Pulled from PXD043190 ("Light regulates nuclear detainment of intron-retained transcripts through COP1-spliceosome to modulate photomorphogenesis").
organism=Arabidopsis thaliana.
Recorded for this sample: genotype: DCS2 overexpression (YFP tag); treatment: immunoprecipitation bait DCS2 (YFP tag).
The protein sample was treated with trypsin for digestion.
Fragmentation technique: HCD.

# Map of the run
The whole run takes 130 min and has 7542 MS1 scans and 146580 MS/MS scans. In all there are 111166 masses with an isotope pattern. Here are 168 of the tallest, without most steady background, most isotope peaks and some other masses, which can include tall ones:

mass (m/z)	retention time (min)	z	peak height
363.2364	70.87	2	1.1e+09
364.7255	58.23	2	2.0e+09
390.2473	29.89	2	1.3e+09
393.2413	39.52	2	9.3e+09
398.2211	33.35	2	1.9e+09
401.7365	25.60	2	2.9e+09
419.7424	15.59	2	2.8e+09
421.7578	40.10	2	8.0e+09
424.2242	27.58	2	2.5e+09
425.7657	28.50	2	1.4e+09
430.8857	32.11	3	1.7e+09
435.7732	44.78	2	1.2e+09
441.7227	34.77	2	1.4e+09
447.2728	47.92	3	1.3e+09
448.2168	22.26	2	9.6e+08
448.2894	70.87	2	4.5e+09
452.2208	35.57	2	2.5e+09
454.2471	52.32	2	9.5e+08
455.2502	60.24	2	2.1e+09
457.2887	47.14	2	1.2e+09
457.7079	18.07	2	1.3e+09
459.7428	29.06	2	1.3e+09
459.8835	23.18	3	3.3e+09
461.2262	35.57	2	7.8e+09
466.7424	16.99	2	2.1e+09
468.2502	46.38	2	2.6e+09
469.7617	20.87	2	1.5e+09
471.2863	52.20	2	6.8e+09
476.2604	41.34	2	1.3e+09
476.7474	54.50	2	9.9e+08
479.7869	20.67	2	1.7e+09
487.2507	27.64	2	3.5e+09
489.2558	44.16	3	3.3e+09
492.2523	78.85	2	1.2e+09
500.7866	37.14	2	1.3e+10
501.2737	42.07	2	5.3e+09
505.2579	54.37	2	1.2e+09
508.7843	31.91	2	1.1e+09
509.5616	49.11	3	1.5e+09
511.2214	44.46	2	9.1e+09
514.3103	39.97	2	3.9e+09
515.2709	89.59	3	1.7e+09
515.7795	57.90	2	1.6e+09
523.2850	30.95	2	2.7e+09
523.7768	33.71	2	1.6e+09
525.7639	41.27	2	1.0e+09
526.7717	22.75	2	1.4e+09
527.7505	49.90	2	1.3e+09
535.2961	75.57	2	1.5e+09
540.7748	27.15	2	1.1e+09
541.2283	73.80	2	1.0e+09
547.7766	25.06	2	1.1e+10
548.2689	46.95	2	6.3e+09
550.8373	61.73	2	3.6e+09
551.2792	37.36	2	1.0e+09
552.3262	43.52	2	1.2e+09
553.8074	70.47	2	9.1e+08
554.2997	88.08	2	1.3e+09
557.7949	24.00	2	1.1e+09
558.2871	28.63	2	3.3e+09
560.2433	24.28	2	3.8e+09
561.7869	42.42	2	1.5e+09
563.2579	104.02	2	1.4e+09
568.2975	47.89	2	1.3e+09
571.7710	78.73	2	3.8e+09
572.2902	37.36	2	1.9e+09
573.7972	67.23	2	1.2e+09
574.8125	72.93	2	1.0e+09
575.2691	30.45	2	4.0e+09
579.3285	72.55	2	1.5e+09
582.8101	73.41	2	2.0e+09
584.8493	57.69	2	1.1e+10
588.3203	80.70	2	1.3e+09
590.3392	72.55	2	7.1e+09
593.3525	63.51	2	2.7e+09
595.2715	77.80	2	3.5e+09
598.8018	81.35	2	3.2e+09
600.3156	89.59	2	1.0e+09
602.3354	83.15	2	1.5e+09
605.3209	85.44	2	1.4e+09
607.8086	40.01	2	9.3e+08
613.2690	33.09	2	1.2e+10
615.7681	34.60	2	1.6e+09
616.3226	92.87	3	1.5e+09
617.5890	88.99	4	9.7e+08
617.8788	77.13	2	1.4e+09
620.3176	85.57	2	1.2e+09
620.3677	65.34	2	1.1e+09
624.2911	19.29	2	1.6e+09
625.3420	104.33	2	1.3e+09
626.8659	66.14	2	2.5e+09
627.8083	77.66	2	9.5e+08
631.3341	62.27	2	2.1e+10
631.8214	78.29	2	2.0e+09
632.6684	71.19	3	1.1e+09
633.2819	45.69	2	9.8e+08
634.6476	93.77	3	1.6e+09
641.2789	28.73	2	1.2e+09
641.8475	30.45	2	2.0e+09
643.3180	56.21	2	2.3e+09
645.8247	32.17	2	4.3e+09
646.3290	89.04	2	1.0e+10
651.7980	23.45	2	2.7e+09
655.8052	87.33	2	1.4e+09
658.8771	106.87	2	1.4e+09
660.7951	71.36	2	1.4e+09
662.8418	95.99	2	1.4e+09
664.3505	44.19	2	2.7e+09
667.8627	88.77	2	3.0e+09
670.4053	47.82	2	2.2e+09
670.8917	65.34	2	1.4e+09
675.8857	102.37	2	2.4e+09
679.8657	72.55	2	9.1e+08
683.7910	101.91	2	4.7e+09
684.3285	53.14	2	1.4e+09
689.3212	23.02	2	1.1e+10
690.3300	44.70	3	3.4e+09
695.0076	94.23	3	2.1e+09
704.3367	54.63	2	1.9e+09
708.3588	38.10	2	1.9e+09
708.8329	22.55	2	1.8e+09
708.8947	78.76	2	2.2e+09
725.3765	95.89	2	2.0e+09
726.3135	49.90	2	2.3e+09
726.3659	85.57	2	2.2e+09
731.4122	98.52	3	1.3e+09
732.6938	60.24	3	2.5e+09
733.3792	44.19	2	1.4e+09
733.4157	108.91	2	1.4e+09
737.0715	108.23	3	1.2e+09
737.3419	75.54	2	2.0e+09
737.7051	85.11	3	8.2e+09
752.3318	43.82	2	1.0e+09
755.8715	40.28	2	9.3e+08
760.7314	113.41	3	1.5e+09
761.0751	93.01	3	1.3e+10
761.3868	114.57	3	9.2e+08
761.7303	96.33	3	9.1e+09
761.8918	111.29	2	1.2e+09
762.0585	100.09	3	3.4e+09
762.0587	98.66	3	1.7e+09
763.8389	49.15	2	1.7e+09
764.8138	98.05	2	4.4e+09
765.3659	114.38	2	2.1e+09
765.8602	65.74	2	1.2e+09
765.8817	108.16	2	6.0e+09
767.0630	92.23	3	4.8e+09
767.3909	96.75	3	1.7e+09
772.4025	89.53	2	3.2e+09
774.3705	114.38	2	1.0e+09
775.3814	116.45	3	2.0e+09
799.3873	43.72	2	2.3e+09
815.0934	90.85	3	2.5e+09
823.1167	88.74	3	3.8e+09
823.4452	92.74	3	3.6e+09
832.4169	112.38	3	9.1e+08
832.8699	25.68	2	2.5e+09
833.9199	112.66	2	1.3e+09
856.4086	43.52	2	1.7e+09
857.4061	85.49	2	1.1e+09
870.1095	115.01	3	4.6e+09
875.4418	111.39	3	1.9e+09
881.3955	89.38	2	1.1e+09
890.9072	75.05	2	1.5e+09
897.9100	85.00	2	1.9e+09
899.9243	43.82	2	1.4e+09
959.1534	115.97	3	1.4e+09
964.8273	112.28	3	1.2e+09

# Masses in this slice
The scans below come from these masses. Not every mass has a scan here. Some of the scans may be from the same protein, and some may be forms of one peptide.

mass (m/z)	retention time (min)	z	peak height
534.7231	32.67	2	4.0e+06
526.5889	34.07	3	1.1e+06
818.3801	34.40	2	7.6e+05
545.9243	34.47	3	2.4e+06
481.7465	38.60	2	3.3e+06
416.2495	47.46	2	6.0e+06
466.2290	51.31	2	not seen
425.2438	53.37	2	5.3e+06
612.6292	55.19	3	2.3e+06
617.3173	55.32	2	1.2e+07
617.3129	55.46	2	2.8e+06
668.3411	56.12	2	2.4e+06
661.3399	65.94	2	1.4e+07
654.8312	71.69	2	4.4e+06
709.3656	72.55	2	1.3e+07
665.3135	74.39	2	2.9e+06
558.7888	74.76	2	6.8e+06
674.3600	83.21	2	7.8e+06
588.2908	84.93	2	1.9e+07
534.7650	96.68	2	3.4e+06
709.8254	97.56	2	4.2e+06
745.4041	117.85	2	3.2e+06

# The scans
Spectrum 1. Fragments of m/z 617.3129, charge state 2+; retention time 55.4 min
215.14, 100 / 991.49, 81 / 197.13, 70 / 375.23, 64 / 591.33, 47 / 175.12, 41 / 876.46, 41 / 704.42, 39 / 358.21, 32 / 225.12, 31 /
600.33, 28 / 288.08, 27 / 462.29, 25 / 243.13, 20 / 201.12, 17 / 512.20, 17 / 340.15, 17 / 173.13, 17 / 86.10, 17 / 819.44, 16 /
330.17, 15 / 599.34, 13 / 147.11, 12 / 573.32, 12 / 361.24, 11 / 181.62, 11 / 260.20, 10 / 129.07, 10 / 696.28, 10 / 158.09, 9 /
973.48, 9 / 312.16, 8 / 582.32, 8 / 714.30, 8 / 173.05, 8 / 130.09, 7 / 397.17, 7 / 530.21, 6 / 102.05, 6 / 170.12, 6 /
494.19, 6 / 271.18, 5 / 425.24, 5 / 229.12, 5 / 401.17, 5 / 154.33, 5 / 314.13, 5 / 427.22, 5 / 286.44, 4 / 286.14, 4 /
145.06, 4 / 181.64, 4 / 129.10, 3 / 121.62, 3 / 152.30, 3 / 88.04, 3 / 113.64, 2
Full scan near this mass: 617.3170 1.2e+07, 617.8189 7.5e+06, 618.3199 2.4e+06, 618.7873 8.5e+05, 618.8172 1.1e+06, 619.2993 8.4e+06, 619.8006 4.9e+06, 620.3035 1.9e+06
Rank 1: EIDGDIETTIK (0.99)
Source protein: Cystathionine gamma-synthase 1, chloroplastic (CGS1, P55217)
Interpreted peaks: a2 at 215.14, y9 at 991.49, y5 at 591.33, y8 at 876.46, y6 at 704.42, b2-H2O at 225.12, internal DGD at 288.08, y4 at 462.29, b2 at 243.13, internal ID-CO at 201.12, b5-H2O at 512.20, b3-H2O at 340.15, L/I immonium at 86.10, y7 at 819.44, a3 at 330.17, y1 at 147.11, y5-H2O at 573.32, y3 at 361.24, y2 at 260.20, y9-H2O at 973.48, internal DG at 173.05, y1-NH3 at 130.09, b4-H2O at 397.17, b5 at 530.21, a1 at 102.05, internal ID at 229.12, internal IDG at 286.14, internal DG-CO at 145.06, y1-H2O at 129.10, D immonium at 88.04

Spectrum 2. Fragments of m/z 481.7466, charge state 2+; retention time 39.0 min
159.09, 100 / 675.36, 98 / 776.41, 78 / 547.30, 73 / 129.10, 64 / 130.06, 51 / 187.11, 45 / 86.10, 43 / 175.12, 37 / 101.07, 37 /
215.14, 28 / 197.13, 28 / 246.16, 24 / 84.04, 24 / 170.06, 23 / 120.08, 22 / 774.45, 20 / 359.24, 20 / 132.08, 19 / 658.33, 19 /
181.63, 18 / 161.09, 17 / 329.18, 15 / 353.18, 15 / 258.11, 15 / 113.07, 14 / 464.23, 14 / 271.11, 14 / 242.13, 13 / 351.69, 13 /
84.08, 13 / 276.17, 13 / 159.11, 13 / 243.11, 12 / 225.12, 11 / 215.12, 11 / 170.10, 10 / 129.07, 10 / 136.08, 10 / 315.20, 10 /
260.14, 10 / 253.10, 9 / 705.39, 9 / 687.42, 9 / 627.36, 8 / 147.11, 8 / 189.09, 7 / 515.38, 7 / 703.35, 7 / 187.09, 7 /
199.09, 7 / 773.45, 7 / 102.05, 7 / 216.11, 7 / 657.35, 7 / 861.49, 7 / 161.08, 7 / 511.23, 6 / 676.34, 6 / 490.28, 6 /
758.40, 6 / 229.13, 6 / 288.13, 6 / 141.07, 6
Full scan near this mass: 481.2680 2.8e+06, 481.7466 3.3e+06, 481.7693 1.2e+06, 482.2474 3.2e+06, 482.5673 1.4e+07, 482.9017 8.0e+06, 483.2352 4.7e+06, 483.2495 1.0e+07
Rank 1: WTQGMIAR (0.99)
Source protein: Importin N-terminal domain-containing protein (AN1_LOCUS12188, A0A654F5A9)
Interpreted peaks: W immonium at 159.09, y6 at 675.36, y7 at 776.41, y5 at 547.30, L/I immonium at 86.10, y1 at 175.12, Q immonium at 101.07, y2 at 246.16, Q-NH3 immonium at 84.04, y3 at 359.24, y6-NH3 at 658.33, a2 at 260.14, y4 at 490.28, y7-H2O at 758.40, y2-NH3 at 229.13, b2 at 288.13

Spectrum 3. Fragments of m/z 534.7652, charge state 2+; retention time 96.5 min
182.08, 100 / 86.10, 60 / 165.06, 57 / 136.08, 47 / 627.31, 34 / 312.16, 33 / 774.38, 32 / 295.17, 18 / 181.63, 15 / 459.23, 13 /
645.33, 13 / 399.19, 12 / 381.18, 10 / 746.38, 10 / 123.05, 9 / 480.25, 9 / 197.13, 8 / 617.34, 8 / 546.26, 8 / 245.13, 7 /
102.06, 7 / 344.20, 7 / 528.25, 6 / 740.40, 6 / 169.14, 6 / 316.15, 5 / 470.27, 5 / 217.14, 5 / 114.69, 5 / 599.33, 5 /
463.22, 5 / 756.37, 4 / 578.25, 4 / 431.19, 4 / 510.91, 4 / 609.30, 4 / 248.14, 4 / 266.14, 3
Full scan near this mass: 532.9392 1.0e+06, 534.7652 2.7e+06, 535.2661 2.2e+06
Rank 1: FPVDSVELY (0.98)
Source protein: Small ribosomal subunit protein uS3z (RPS3A, Q9SIP7) (or a close relative)
Interpreted peaks: y1 at 182.08, L/I immonium at 86.10, Y immonium at 136.08, internal PVD at 312.16, b7 at 774.38, y2 at 295.17, b4 at 459.23, b6 at 645.33, internal PVDS at 399.19, internal PV at 197.13, a6 at 617.34, b5 at 546.26, b2 at 245.13, E immonium at 102.06, b3 at 344.20, b5-H2O at 528.25, internal PV-CO at 169.14, internal SVE at 316.15, a2 at 217.14, b7-H2O at 756.37, internal DSVE at 431.19

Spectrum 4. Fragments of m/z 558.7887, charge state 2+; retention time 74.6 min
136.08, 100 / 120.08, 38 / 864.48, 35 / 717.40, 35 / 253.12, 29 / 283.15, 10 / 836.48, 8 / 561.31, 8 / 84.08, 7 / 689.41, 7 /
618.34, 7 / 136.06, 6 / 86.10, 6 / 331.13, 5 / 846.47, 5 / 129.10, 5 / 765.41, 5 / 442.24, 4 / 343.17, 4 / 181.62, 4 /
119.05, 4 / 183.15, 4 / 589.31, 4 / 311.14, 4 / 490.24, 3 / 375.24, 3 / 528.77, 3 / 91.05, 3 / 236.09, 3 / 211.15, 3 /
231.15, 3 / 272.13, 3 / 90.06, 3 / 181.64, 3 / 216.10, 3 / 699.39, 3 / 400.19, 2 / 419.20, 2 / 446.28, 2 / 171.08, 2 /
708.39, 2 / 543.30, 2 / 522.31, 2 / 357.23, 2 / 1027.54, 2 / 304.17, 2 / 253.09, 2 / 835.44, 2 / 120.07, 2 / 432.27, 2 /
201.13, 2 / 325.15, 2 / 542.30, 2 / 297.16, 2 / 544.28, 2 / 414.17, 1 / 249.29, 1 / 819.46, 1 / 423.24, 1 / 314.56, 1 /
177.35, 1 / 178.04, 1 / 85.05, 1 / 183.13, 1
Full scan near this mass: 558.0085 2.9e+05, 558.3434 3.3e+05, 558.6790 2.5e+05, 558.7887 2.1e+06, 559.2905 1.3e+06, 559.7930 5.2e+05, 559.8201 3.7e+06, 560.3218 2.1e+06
Rank 1: KFVADGVFYA (0.99)
Source protein: Small ribosomal subunit protein uS3z (RPS3A, Q9SIP7) (or a close relative)
Interpreted peaks: Y immonium at 136.08, F immonium at 120.08, b8 at 864.48, b7 at 717.40, y2 at 253.12, internal FY-CO at 283.15, a8 at 836.48, b5 at 561.31, K-NH3 immonium at 84.08, a7 at 689.41, b6 at 618.34, b8-H2O at 846.47, internal VADG at 343.17, internal FY at 311.14, b3 at 375.24, internal DGV at 272.13, y1 at 90.06, b7-H2O at 699.39, y3 at 400.19, internal DGVF at 419.20, b4 at 446.28, b5-H2O at 543.30, b3-H2O at 357.23, b9 at 1027.54, internal GVF at 304.17, b5-NH3 at 544.28

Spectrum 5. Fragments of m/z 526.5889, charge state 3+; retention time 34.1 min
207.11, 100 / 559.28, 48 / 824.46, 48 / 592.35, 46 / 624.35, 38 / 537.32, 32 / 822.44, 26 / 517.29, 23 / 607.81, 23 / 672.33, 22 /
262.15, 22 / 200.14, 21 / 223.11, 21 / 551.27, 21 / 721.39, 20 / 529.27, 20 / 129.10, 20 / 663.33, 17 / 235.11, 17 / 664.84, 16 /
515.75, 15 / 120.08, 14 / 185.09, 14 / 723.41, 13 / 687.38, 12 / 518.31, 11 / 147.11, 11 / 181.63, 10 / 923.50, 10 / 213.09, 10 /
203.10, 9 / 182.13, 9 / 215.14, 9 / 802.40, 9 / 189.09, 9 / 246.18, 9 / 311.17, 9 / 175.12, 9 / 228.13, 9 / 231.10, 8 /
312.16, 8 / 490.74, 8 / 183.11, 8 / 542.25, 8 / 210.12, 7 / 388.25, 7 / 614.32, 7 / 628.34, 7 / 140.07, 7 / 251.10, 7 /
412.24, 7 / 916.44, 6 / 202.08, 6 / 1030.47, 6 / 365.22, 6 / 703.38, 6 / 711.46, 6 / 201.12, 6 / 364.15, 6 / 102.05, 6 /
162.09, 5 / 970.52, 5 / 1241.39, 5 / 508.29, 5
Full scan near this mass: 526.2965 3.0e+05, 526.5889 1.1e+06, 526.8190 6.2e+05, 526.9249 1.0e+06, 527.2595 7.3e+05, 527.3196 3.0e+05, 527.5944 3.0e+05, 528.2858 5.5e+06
Rank 1: SFELANNDKPAESR (0.99)
Source protein: a variant or close relative of Importin N-terminal domain-containing protein (AN1_LOCUS12188, A0A654F5A9)
Interpreted peaks: a2 at 207.11, y5 at 559.28, y11++ at 607.81, y12++ at 672.33, y2 at 262.15, y4-NH3++ at 223.11, y10++ at 551.27, y12-H2O++ at 663.33, b2 at 235.11, y9++ at 515.75, F immonium at 120.08, y6 at 687.38, y7 at 802.40, y1 at 175.12, y5-NH3 at 542.25, y8 at 916.44, b3 at 364.15, E immonium at 102.05

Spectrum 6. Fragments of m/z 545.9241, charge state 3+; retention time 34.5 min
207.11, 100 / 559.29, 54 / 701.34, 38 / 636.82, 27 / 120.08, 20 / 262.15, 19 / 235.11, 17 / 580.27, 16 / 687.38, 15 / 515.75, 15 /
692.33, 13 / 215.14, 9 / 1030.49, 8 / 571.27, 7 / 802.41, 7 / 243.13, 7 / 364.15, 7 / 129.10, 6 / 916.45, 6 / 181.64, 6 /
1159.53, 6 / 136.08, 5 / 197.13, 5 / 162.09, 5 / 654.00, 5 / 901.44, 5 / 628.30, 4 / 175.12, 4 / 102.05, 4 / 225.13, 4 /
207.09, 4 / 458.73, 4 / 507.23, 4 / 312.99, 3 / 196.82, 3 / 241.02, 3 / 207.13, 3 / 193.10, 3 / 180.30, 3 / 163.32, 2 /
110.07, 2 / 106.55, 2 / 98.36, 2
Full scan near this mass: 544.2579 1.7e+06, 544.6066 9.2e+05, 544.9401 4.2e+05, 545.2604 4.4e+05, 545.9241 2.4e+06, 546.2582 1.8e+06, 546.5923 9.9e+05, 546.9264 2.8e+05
Rank 1: SFELENNDKPAESR (0.99)
Source protein: Importin N-terminal domain-containing protein (AN1_LOCUS12188, A0A654F5A9)
Interpreted peaks: a2 at 207.11, y5 at 559.29, y12++ at 701.34, y11++ at 636.82, F immonium at 120.08, y2 at 262.15, b2 at 235.11, y10++ at 580.27, y6 at 687.38, y9++ at 515.75, y12-H2O++ at 692.33, internal EL-CO at 215.14, y9 at 1030.49, y10-H2O++ at 571.27, y7 at 802.41, internal EL at 243.13, b3 at 364.15, y8 at 916.45, y10 at 1159.53, y11-NH3++ at 628.30, y1 at 175.12, E immonium at 102.05, internal EL-H2O at 225.13, y8++ at 458.73, y9-NH3++ at 507.23

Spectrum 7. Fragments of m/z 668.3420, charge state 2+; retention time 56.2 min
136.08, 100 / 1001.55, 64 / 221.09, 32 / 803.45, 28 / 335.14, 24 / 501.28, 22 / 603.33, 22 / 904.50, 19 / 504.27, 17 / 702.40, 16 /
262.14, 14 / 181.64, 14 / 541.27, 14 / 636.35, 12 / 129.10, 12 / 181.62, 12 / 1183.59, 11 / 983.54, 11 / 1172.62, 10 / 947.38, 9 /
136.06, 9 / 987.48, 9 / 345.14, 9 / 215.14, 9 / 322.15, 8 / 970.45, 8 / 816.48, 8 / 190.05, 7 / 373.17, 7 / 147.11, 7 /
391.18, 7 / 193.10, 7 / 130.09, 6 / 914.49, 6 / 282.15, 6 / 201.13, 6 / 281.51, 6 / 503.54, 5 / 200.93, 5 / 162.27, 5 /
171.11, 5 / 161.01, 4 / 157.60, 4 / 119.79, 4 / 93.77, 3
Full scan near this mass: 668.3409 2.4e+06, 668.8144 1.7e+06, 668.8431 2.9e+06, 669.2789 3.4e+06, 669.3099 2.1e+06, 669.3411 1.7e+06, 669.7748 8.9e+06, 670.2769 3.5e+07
Rank 1: YGNPTTVVLEDK (0.99)
Source protein: Cystathionine gamma-synthase 1, chloroplastic (CGS1, P55217)
Interpreted peaks: Y immonium at 136.08, y9 at 1001.55, b2 at 221.09, y7 at 803.45, b3 at 335.14, y9++ at 501.28, y5 at 603.33, y8 at 904.50, y4 at 504.27, y6 at 702.40, y2 at 262.14, y1-H2O at 129.10, y9-H2O at 983.54, y11 at 1172.62, y3-H2O at 373.17, y1 at 147.11, y3 at 391.18, a2 at 193.10, y1-NH3 at 130.09, internal TV at 201.13

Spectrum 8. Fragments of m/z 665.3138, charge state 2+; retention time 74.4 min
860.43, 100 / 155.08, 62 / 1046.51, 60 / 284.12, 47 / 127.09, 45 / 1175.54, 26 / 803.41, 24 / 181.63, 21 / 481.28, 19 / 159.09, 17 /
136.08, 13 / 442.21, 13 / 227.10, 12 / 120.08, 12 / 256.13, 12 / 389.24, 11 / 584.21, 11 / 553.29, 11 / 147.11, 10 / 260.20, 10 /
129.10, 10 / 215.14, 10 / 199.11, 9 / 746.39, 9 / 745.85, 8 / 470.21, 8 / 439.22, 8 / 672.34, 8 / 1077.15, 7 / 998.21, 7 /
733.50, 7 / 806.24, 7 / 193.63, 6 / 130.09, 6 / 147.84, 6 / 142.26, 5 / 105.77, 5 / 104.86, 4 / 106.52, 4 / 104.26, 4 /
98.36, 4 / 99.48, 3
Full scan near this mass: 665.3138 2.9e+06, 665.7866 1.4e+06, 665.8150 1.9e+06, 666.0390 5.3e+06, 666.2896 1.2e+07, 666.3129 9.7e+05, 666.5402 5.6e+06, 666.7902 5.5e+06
Rank 1: GPEWGGGNWEIK (0.99)
Source protein: Transducin/WD40 repeat-like superfamily protein (TWD40-1, F4J0P2)
Interpreted peaks: y8 at 860.43, b2 at 155.08, y9 at 1046.51, b3 at 284.12, a2 at 127.09, y10 at 1175.54, y7 at 803.41, W immonium at 159.09, a4 at 442.21, internal PE at 227.10, a3 at 256.13, y3 at 389.24, y1 at 147.11, y2 at 260.20, y1-H2O at 129.10, internal PE-CO at 199.11, y6 at 746.39, b4 at 470.21, y5-NH3 at 672.34, y1-NH3 at 130.09

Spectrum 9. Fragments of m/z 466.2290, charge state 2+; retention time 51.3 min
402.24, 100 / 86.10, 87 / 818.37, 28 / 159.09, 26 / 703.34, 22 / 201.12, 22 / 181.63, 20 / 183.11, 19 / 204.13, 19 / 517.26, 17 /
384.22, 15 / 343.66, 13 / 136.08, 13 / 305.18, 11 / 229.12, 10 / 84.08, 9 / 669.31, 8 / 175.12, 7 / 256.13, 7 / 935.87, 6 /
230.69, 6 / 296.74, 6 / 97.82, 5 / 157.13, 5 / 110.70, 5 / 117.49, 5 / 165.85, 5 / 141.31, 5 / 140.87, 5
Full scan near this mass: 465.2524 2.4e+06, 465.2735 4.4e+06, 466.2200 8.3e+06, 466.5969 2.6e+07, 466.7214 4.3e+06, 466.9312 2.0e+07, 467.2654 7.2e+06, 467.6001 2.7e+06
Rank 1: LDWDPTGK (0.99)
Source protein: Small ribosomal subunit protein uS3z (RPS3A, Q9SIP7)
Interpreted peaks: y4 at 402.24, L/I immonium at 86.10, y7 at 818.37, W immonium at 159.09, y6 at 703.34, a2 at 201.12, y2 at 204.13, y5 at 517.26, y4-H2O at 384.22, y6-NH3++ at 343.66, y3 at 305.18, b2 at 229.12, K-NH3 immonium at 84.08, internal PTG at 256.13

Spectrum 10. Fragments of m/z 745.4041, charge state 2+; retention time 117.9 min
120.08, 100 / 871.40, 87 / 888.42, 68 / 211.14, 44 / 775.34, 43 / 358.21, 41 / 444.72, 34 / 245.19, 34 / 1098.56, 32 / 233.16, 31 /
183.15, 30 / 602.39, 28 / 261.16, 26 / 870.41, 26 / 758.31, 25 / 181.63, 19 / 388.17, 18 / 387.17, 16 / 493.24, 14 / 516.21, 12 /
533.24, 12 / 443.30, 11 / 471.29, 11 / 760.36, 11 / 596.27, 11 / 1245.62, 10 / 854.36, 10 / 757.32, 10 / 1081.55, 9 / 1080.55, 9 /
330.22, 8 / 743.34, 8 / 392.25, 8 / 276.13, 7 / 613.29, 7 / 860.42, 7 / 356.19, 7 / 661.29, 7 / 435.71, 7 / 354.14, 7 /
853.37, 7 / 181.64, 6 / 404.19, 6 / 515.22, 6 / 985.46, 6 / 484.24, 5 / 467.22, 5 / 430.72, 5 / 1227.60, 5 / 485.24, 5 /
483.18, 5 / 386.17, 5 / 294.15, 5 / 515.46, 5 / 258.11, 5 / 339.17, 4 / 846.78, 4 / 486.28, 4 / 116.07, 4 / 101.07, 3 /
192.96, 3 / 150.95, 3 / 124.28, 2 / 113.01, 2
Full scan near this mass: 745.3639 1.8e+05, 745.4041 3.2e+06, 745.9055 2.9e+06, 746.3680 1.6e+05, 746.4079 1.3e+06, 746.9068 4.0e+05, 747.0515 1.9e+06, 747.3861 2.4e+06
Rank 1: QFQEQNLPLFLL (0.99)
Source protein: Importin N-terminal domain-containing protein (AN1_LOCUS12188, A0A654F5A9)
Interpreted peaks: F immonium at 120.08, b7-NH3 at 871.40, b7 at 888.42, internal LP at 211.14, b6 at 775.34, internal PLF at 358.21, y2 at 245.19, b9 at 1098.56, internal LF-CO at 233.16, internal LP-CO at 183.15, y5 at 602.39, internal LF at 261.16, b7-H2O at 870.41, b6-NH3 at 758.31, b3-NH3 at 387.17, b4-NH3 at 516.21, b4 at 533.24, internal LPLF at 471.29, b10 at 1245.62, b6-H2O at 757.32, b9-H2O 13C at 1081.55, b9-H2O at 1080.55, y3 at 392.25, b2 at 276.13, a7 at 860.42, b5 at 661.29, b3 at 404.19, b4-H2O at 515.22, b8 at 985.46, b10-H2O at 1227.60, internal EQNL at 485.24, a1 at 101.07

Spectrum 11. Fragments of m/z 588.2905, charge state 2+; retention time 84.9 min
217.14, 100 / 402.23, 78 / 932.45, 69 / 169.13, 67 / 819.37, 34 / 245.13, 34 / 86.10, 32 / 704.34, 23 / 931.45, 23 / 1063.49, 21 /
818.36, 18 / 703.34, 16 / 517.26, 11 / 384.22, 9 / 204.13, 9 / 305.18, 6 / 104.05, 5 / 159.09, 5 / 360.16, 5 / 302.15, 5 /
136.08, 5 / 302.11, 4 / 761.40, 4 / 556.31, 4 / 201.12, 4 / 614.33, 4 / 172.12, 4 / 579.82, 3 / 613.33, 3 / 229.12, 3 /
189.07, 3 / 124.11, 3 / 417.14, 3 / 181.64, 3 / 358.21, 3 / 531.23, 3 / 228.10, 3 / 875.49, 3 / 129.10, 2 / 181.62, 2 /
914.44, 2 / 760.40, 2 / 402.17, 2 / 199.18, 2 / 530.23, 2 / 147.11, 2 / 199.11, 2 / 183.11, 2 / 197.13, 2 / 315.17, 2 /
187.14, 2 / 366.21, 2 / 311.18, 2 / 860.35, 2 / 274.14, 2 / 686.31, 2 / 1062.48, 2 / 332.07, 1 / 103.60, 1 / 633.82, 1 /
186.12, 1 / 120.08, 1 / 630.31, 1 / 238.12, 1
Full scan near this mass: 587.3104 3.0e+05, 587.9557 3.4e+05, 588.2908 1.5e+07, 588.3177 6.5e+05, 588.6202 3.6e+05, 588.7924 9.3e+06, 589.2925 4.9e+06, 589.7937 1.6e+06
Against scan 9, the neutral mass is about 244.12 Da heavier. Shared peaks include scan 9's y2, y3, y4, y5, y6 and y7.
Rank 1: IMLDWDPTGK (0.99)
Source protein: Small ribosomal subunit protein uS3z (RPS3A, Q9SIP7)
Interpreted peaks: a2 at 217.14, y4 at 402.23, b2 at 245.13, L/I immonium at 86.10, y8 at 931.45, y7 at 818.36, y6 at 703.34, y5 at 517.26, y4-H2O at 384.22, y2 at 204.13, y3 at 305.18, M immonium at 104.05, W immonium at 159.09, internal MLD at 360.16, internal DW at 302.11, internal LD-CO at 201.12, internal LD at 229.12, internal DWD at 417.14, b3 at 358.21, y1-H2O at 129.10, internal LDWD at 530.23, y1 at 147.11, internal PT at 199.11, y6-NH3 at 686.31, y9 at 1062.48, y2-H2O at 186.12

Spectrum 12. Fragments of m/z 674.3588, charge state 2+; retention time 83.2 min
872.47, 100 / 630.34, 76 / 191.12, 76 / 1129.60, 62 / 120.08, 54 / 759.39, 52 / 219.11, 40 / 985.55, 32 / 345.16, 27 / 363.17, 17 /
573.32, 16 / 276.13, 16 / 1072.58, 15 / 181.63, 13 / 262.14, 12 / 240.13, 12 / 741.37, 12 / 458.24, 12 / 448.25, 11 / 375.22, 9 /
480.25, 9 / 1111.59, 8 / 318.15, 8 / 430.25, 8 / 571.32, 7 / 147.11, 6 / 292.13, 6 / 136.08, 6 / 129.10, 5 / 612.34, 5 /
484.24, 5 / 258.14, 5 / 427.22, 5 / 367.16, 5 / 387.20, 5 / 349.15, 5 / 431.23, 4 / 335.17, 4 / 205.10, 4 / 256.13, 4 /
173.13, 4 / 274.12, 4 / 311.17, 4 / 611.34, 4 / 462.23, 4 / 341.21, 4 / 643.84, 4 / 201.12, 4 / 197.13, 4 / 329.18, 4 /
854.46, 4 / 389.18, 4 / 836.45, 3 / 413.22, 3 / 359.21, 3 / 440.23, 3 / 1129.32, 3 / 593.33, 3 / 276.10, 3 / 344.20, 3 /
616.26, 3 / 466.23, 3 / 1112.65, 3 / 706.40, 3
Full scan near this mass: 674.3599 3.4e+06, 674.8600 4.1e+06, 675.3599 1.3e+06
Rank 1: AFGSILEGPTIDK (0.99)
Source protein: Importin N-terminal domain-containing protein (AN1_LOCUS12188, A0A654F5A9)
Interpreted peaks: y8 at 872.47, y6 at 630.34, a2 at 191.12, y11 at 1129.60, F immonium at 120.08, y7 at 759.39, b2 at 219.11, y9 at 985.55, b4-H2O at 345.16, b4 at 363.17, y5 at 573.32, b3 at 276.13, y10 at 1072.58, y2 at 262.14, internal GSI-H2O at 240.13, y7-H2O at 741.37, b5-H2O at 458.24, y3 at 375.22, y11-H2O at 1111.59, b6-H2O at 571.32, y1 at 147.11, internal FGS at 292.13, y1-H2O at 129.10, y6-H2O at 612.34, internal GSI at 258.14, internal PTID at 427.22, a4 at 335.17, internal FG at 205.10, internal GPT at 256.13, internal SI-CO at 173.13, internal FGS-H2O at 274.12, internal SI at 201.12, y8-H2O at 854.46

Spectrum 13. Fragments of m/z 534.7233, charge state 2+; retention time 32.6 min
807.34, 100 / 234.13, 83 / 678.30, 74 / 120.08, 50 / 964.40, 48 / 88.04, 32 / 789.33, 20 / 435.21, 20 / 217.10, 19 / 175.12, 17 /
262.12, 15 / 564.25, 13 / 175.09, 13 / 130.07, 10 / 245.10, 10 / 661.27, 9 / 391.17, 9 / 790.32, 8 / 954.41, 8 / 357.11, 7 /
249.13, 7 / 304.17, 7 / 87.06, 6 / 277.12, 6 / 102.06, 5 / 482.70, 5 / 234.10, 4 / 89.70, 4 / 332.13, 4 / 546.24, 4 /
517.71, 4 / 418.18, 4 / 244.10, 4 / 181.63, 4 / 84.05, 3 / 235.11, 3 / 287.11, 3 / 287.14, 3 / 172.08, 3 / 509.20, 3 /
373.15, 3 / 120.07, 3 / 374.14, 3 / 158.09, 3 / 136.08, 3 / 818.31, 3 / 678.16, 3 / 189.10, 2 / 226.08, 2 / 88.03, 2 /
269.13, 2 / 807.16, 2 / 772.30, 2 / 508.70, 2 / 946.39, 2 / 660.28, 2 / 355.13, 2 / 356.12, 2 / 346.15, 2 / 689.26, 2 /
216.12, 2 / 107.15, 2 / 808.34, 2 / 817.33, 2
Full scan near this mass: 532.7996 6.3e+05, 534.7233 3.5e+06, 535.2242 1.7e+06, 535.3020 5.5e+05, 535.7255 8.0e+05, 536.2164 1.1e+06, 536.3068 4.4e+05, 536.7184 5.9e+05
Rank 1: NFENEMER (0.99)
Source protein: Importin N-terminal domain-containing protein (AN1_LOCUS12188, A0A654F5A9)
Interpreted peaks: y6 at 807.34, a2 at 234.13, y5 at 678.30, F immonium at 120.08, y6-H2O at 789.33, y3 at 435.21, y1 at 175.12, b2 at 262.12, y4 at 564.25, b2-NH3 at 245.10, y5-NH3 at 661.27, b3 at 391.17, y6-NH3 at 790.32, y7 at 954.41, internal FE-CO at 249.13, y2 at 304.17, a1 at 87.06, internal FE at 277.12, E immonium at 102.06, y4-H2O at 546.24, y3-NH3 at 418.18, internal EN at 244.10, E-H2O immonium at 84.05, y2-NH3 at 287.14, b3-NH3 at 374.14, y1-NH3 at 158.09, internal EN-H2O at 226.08, y5-H2O at 660.28

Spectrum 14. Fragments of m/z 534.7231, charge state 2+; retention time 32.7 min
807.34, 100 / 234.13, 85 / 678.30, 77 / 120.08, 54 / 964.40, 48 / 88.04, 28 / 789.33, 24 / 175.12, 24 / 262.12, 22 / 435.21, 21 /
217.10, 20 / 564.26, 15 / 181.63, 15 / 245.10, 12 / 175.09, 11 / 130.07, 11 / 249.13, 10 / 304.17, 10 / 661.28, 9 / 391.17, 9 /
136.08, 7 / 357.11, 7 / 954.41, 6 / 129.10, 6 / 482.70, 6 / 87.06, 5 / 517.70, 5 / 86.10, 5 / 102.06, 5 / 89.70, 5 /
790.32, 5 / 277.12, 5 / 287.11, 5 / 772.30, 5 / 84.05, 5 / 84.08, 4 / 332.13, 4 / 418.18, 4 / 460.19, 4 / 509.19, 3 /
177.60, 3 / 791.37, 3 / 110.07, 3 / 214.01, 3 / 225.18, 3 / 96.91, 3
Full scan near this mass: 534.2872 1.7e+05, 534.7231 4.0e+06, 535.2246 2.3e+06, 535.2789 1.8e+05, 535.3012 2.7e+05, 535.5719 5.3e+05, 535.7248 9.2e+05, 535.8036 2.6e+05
The same precursor as scan 13 and at about the same time. The peaks in common include that scan's b3, y1, y2, y3, y4, y5, y6 and y7.
Rank 1: NFENEMER (0.99)
Source protein: Importin N-terminal domain-containing protein (AN1_LOCUS12188, A0A654F5A9)
Interpreted peaks: y6 at 807.34, a2 at 234.13, y5 at 678.30, F immonium at 120.08, y6-H2O at 789.33, y1 at 175.12, b2 at 262.12, y3 at 435.21, y4 at 564.26, b2-NH3 at 245.10, internal FE-CO at 249.13, y2 at 304.17, y5-NH3 at 661.28, b3 at 391.17, y7 at 954.41, a1 at 87.06, E immonium at 102.06, y6-NH3 at 790.32, internal FE at 277.12, E-H2O immonium at 84.05, y3-NH3 at 418.18

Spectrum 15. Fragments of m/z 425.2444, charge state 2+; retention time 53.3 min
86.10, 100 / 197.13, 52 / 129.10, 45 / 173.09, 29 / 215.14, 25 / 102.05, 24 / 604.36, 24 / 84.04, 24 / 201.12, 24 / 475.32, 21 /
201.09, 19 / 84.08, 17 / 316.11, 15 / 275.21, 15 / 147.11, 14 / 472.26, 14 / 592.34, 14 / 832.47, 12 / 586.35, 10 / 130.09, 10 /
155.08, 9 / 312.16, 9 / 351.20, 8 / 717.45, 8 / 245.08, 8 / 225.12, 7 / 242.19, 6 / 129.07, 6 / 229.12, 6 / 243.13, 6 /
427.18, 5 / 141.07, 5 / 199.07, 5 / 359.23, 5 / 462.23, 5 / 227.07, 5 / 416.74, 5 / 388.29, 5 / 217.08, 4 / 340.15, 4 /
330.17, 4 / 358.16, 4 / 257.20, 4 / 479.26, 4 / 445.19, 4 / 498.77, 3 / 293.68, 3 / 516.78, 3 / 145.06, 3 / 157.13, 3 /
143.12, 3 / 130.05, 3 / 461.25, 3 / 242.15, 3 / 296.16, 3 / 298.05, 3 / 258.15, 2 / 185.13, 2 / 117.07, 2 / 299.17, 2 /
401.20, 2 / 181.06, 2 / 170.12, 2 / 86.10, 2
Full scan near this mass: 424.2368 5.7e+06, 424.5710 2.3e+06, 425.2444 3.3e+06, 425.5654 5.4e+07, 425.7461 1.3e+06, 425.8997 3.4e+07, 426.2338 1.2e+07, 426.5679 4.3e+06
Rank 1: SGILQGFK (0.80); alternatively none of these (0.20)
Source protein: Importin N-terminal domain-containing protein (AN1_LOCUS12188, A0A654F5A9), if the peptide is right
Interpreted peaks: L/I immonium at 86.10, y1-H2O at 129.10, Q-NH3 immonium at 84.04, K-NH3 immonium at 84.08, y1 at 147.11, y5 at 592.34, y1-NH3 at 130.09, y3 at 351.20, y4-NH3 at 462.23, y4 at 479.26, b2 at 145.06, y4-H2O at 461.25, b3 at 258.15, a2 at 117.07, internal LQG at 299.17

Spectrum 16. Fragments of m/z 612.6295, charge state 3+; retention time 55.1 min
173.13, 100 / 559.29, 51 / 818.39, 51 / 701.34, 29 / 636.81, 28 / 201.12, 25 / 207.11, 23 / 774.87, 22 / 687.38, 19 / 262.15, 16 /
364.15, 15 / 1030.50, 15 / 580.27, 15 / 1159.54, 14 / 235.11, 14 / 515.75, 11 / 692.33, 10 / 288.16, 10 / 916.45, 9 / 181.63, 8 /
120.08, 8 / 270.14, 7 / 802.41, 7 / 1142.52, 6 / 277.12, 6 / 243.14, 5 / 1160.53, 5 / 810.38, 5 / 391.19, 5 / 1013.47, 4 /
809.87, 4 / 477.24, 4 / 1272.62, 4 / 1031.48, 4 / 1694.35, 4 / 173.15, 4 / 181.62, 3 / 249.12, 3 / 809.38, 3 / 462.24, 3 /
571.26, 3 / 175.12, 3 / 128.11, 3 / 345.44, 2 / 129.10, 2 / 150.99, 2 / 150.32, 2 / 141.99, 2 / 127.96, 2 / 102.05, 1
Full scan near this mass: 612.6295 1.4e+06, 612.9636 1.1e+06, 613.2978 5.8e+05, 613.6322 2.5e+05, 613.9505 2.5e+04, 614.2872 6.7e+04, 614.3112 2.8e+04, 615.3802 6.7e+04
Compared with scan 6, this peptide measures about 200.12 Da heavier. The peaks in common include scan 6's y7, y8, y9, y9++, y10, y10++, y11++ and y12++.
Rank 1: SLSFELENNDKPAESR (0.99)
Source protein: Importin N-terminal domain-containing protein (AN1_LOCUS12188, A0A654F5A9)
Interpreted peaks: a2 at 173.13, y5 at 559.29, y14++ at 818.39, y12++ at 701.34, y11++ at 636.81, b2 at 201.12, internal SF-CO at 207.11, y13++ at 774.87, y6 at 687.38, y2 at 262.15, internal SFE at 364.15, y9 at 1030.50, y10++ at 580.27, y10 at 1159.54, internal SF at 235.11, y9++ at 515.75, y12-H2O++ at 692.33, b3 at 288.16, y8 at 916.45, F immonium at 120.08, b3-H2O at 270.14, y7 at 802.41, y10-NH3 at 1142.52, internal FE at 277.12, internal EL at 243.14, y14-NH3++ 13C at 810.38, y3 at 391.19, y9-NH3 at 1013.47, y14-NH3++ at 809.87, internal LSFE at 477.24, y11 at 1272.62, y14-H2O++ at 809.38, y1 at 175.12, E immonium at 102.05

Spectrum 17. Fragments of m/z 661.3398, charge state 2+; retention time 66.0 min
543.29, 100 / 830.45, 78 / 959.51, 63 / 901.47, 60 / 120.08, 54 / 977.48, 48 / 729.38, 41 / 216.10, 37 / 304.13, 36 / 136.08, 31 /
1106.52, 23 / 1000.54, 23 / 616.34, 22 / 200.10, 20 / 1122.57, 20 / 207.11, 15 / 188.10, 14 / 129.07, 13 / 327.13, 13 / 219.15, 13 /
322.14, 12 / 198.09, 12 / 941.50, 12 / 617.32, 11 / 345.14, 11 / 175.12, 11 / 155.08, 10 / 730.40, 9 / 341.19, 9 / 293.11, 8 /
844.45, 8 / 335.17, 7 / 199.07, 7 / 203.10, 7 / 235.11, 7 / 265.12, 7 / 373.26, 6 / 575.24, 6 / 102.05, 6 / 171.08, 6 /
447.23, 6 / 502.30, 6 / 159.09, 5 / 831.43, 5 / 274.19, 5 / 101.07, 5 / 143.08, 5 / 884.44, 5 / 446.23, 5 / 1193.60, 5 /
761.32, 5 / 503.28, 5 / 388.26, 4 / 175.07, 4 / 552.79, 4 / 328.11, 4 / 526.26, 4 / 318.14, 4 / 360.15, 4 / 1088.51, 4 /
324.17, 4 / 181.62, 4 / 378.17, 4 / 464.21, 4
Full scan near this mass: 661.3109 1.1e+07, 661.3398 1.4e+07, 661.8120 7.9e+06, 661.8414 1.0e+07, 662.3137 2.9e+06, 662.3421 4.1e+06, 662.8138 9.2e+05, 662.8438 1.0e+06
Rank 1: GAAYETLNEVVR (0.99)
Source protein: Importin N-terminal domain-containing protein (AN1_LOCUS12188, A0A654F5A9)
Interpreted peaks: y8 at 959.51, Y immonium at 136.08, y5 at 616.34, b3 at 200.10, y9 at 1122.57, b2 at 129.07, y8-H2O at 941.50, y1 at 175.12, y3 at 373.26, b6-H2O at 575.24, E immonium at 102.05, y4 at 502.30, y2 at 274.19, a2 at 101.07, y10 at 1193.60, y9-H2O++ at 552.79

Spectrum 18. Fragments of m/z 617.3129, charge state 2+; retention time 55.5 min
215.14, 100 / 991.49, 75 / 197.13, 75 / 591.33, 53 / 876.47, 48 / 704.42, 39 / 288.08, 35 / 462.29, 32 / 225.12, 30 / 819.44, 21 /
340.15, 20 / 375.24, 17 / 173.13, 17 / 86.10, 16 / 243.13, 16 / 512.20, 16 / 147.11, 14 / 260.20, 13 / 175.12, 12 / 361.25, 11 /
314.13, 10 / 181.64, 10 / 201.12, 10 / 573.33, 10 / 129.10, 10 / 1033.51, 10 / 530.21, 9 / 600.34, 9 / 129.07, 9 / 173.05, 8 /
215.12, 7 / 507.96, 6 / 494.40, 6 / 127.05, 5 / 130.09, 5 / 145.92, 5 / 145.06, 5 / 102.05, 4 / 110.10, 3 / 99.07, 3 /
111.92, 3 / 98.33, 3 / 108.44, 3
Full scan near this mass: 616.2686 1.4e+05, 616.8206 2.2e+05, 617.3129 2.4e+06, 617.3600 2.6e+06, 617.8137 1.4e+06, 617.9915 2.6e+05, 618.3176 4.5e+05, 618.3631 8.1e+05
The same precursor as scan 1 and at about the same time. Recurring here: that scan's y2, y3, y4, y5, y6, y7, y8 and y9.
Rank 1: EIDGDIETTIK (0.99)
Source protein: Cystathionine gamma-synthase 1, chloroplastic (CGS1, P55217)
Interpreted peaks: a2 at 215.14, y9 at 991.49, y5 at 591.33, y8 at 876.47, y6 at 704.42, internal DGD at 288.08, y4 at 462.29, b2-H2O at 225.12, y7 at 819.44, b3-H2O at 340.15, L/I immonium at 86.10, b2 at 243.13, b5-H2O at 512.20, y1 at 147.11, y2 at 260.20, y3 at 361.25, y5-H2O at 573.33, y1-H2O at 129.10, b5 at 530.21, internal DG at 173.05, y1-NH3 at 130.09, internal DG-CO at 145.06, a1 at 102.05

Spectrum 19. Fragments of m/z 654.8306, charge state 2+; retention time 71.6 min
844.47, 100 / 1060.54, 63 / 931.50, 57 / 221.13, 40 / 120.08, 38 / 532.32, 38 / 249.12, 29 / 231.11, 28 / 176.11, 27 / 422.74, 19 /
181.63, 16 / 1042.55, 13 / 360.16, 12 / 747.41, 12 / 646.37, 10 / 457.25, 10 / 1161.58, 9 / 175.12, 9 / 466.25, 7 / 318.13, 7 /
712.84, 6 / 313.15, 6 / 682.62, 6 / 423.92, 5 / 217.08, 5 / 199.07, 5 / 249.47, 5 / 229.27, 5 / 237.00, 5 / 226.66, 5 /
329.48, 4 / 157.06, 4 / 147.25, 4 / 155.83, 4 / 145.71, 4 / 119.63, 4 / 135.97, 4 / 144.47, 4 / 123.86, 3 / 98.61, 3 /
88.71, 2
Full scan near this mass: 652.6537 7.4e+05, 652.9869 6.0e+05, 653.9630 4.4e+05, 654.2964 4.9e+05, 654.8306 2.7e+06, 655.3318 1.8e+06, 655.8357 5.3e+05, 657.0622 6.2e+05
Rank 1: FTESPTNPFLR (0.99)
Source protein: Cystathionine gamma-synthase 1, chloroplastic (CGS1, P55217) (or a close relative)
Interpreted peaks: y7 at 844.47, y9 at 1060.54, y8 at 931.50, a2 at 221.13, F immonium at 120.08, y4 at 532.32, b2 at 249.12, b2-H2O at 231.11, y7++ at 422.74, b3-H2O at 360.16, y6 at 747.41, y5 at 646.37, y8-H2O++ at 457.25, y10 at 1161.58, y1 at 175.12, y8++ at 466.25, internal TES at 318.13, internal PTN at 313.15, internal ES at 217.08, internal ES-H2O at 199.07

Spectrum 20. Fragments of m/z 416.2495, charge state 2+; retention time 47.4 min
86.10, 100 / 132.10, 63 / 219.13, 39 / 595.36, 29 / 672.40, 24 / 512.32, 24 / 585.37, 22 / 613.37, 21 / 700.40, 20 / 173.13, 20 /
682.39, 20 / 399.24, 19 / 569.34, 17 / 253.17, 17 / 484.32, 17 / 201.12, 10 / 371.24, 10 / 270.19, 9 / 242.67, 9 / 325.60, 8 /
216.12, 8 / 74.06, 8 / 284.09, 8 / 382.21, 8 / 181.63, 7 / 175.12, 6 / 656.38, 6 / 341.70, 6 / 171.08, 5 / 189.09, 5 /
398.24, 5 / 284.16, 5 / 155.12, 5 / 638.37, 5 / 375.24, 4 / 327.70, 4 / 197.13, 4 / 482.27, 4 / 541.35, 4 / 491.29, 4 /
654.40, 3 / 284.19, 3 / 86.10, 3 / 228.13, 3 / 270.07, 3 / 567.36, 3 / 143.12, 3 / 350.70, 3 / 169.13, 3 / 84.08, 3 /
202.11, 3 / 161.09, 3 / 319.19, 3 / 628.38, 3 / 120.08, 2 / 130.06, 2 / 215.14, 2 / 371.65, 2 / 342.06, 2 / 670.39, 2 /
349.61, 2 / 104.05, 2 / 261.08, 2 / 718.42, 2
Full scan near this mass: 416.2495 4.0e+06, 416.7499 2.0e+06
Rank 1: IRELTSL (0.98)
Source protein: Small ribosomal subunit protein uS3z (RPS3A, Q9SIP7) (or a close relative)
Interpreted peaks: L/I immonium at 86.10, y1 at 132.10, y2 at 219.13, b5-H2O at 595.36, a6 at 672.40, b4 at 512.32, a5 at 585.37, b5 at 613.37, b6 at 700.40, b6-H2O at 682.39, b3 at 399.24, b2-NH3 at 253.17, a4 at 484.32, y2-H2O at 201.12, a3 at 371.24, b2 at 270.19, T immonium at 74.06, b3-NH3 at 382.21, b6-H2O++ at 341.70, internal TS-H2O at 171.08, internal TS at 189.09, internal LT-H2O at 197.13, b6++ at 350.70, internal TS-CO at 161.09, internal LT at 215.14, y6 at 718.42

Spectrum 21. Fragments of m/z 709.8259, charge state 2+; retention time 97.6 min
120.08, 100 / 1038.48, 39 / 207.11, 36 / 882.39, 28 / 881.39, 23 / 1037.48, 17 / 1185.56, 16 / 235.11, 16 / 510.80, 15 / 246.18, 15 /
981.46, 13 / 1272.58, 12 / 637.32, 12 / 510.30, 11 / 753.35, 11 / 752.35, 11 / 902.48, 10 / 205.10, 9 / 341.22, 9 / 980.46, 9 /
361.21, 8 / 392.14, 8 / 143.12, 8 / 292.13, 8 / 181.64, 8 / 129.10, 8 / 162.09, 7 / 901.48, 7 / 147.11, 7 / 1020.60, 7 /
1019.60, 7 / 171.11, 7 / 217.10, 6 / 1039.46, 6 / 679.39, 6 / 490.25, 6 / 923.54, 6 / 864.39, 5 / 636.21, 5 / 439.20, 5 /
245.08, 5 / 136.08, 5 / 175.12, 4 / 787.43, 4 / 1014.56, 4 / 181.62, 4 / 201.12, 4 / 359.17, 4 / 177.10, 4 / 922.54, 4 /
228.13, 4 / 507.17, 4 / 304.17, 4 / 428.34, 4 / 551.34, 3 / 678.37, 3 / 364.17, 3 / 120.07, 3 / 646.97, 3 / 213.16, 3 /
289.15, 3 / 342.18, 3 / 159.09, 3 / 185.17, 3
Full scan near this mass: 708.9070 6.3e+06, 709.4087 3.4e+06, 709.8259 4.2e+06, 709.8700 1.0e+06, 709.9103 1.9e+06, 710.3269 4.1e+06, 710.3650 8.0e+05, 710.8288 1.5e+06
Rank 1: FSFGVEDFEDVK (0.99)
Source protein: Cystathionine gamma-synthase 1, chloroplastic (CGS1, P55217)
Interpreted peaks: F immonium at 120.08, a2 at 207.11, y7 at 881.39, y9 at 1037.48, b2 at 235.11, y2 at 246.18, y5 at 637.32, y6 at 752.35, internal FG at 205.10, y8 at 980.46, y3 at 361.21, internal EDF at 392.14, internal SFG at 292.13, y1-H2O at 129.10, y1 at 147.11, b2-H2O at 217.10, y4 at 490.25, b4 at 439.20, internal ED at 245.08, internal FG-CO at 177.10, internal DFED at 507.17, internal FGV at 304.17, b3-H2O at 364.17

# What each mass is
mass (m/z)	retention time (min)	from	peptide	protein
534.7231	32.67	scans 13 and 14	NFENEMER	Importin N-terminal domain-containing protein (A0A654F5A9)
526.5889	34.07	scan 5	SFELANNDKPAESR	a variant or close relative of Importin N-terminal domain-containing protein (A0A654F5A9)
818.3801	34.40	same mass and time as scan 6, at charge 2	SFELENNDKPAESR	Importin N-terminal domain-containing protein (A0A654F5A9)
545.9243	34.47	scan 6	SFELENNDKPAESR	Importin N-terminal domain-containing protein (A0A654F5A9)
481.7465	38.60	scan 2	WTQGMIAR	Importin N-terminal domain-containing protein (A0A654F5A9)
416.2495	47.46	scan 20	IRELTSL	RPS3A (or a close relative)
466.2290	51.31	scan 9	LDWDPTGK	RPS3A
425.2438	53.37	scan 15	SGILQGFK (uncertain)	Importin N-terminal domain-containing protein (A0A654F5A9), if the peptide is right
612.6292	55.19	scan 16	SLSFELENNDKPAESR	Importin N-terminal domain-containing protein (A0A654F5A9)
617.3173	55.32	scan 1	EIDGDIETTIK	CGS1
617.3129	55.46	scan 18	EIDGDIETTIK	CGS1
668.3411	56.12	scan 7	YGNPTTVVLEDK	CGS1
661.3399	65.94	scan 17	GAAYETLNEVVR	Importin N-terminal domain-containing protein (A0A654F5A9)
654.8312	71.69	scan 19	FTESPTNPFLR	CGS1 (or a close relative)
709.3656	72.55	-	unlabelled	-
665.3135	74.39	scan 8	GPEWGGGNWEIK	TWD40-1
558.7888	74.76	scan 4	KFVADGVFYA	RPS3A (or a close relative)
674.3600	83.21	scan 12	AFGSILEGPTIDK	Importin N-terminal domain-containing protein (A0A654F5A9)
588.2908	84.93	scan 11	IMLDWDPTGK	RPS3A
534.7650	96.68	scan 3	FPVDSVELY	RPS3A (or a close relative)
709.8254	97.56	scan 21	FSFGVEDFEDVK	CGS1
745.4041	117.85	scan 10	QFQEQNLPLFLL	Importin N-terminal domain-containing protein (A0A654F5A9)

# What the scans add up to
- Scans 1, 7, 18, 19 and 21: 4 peptides of Cystathionine gamma-synthase 1, chloroplastic (CGS1, P55217). These scans cover residues 229-240, 323-333, 483-493 and 542-553 of its 563 residues. 1 of the peptides could also come from a close relative.
- Scans 2, 5, 6, 10, 12, 13, 14, 16 and 17: 8 peptides of Importin N-terminal domain-containing protein (AN1_LOCUS12188, A0A654F5A9) or of its close relatives. Scan 15 may belong here too.
- Scans 3, 4, 9, 11 and 20: 5 peptides of Small ribosomal subunit protein uS3z (RPS3A, Q9SIP7). These scans cover residues 10-19, 66-72, 79-87 and 188-197 of its 250 residues. 3 of the peptides could also come from a close relative.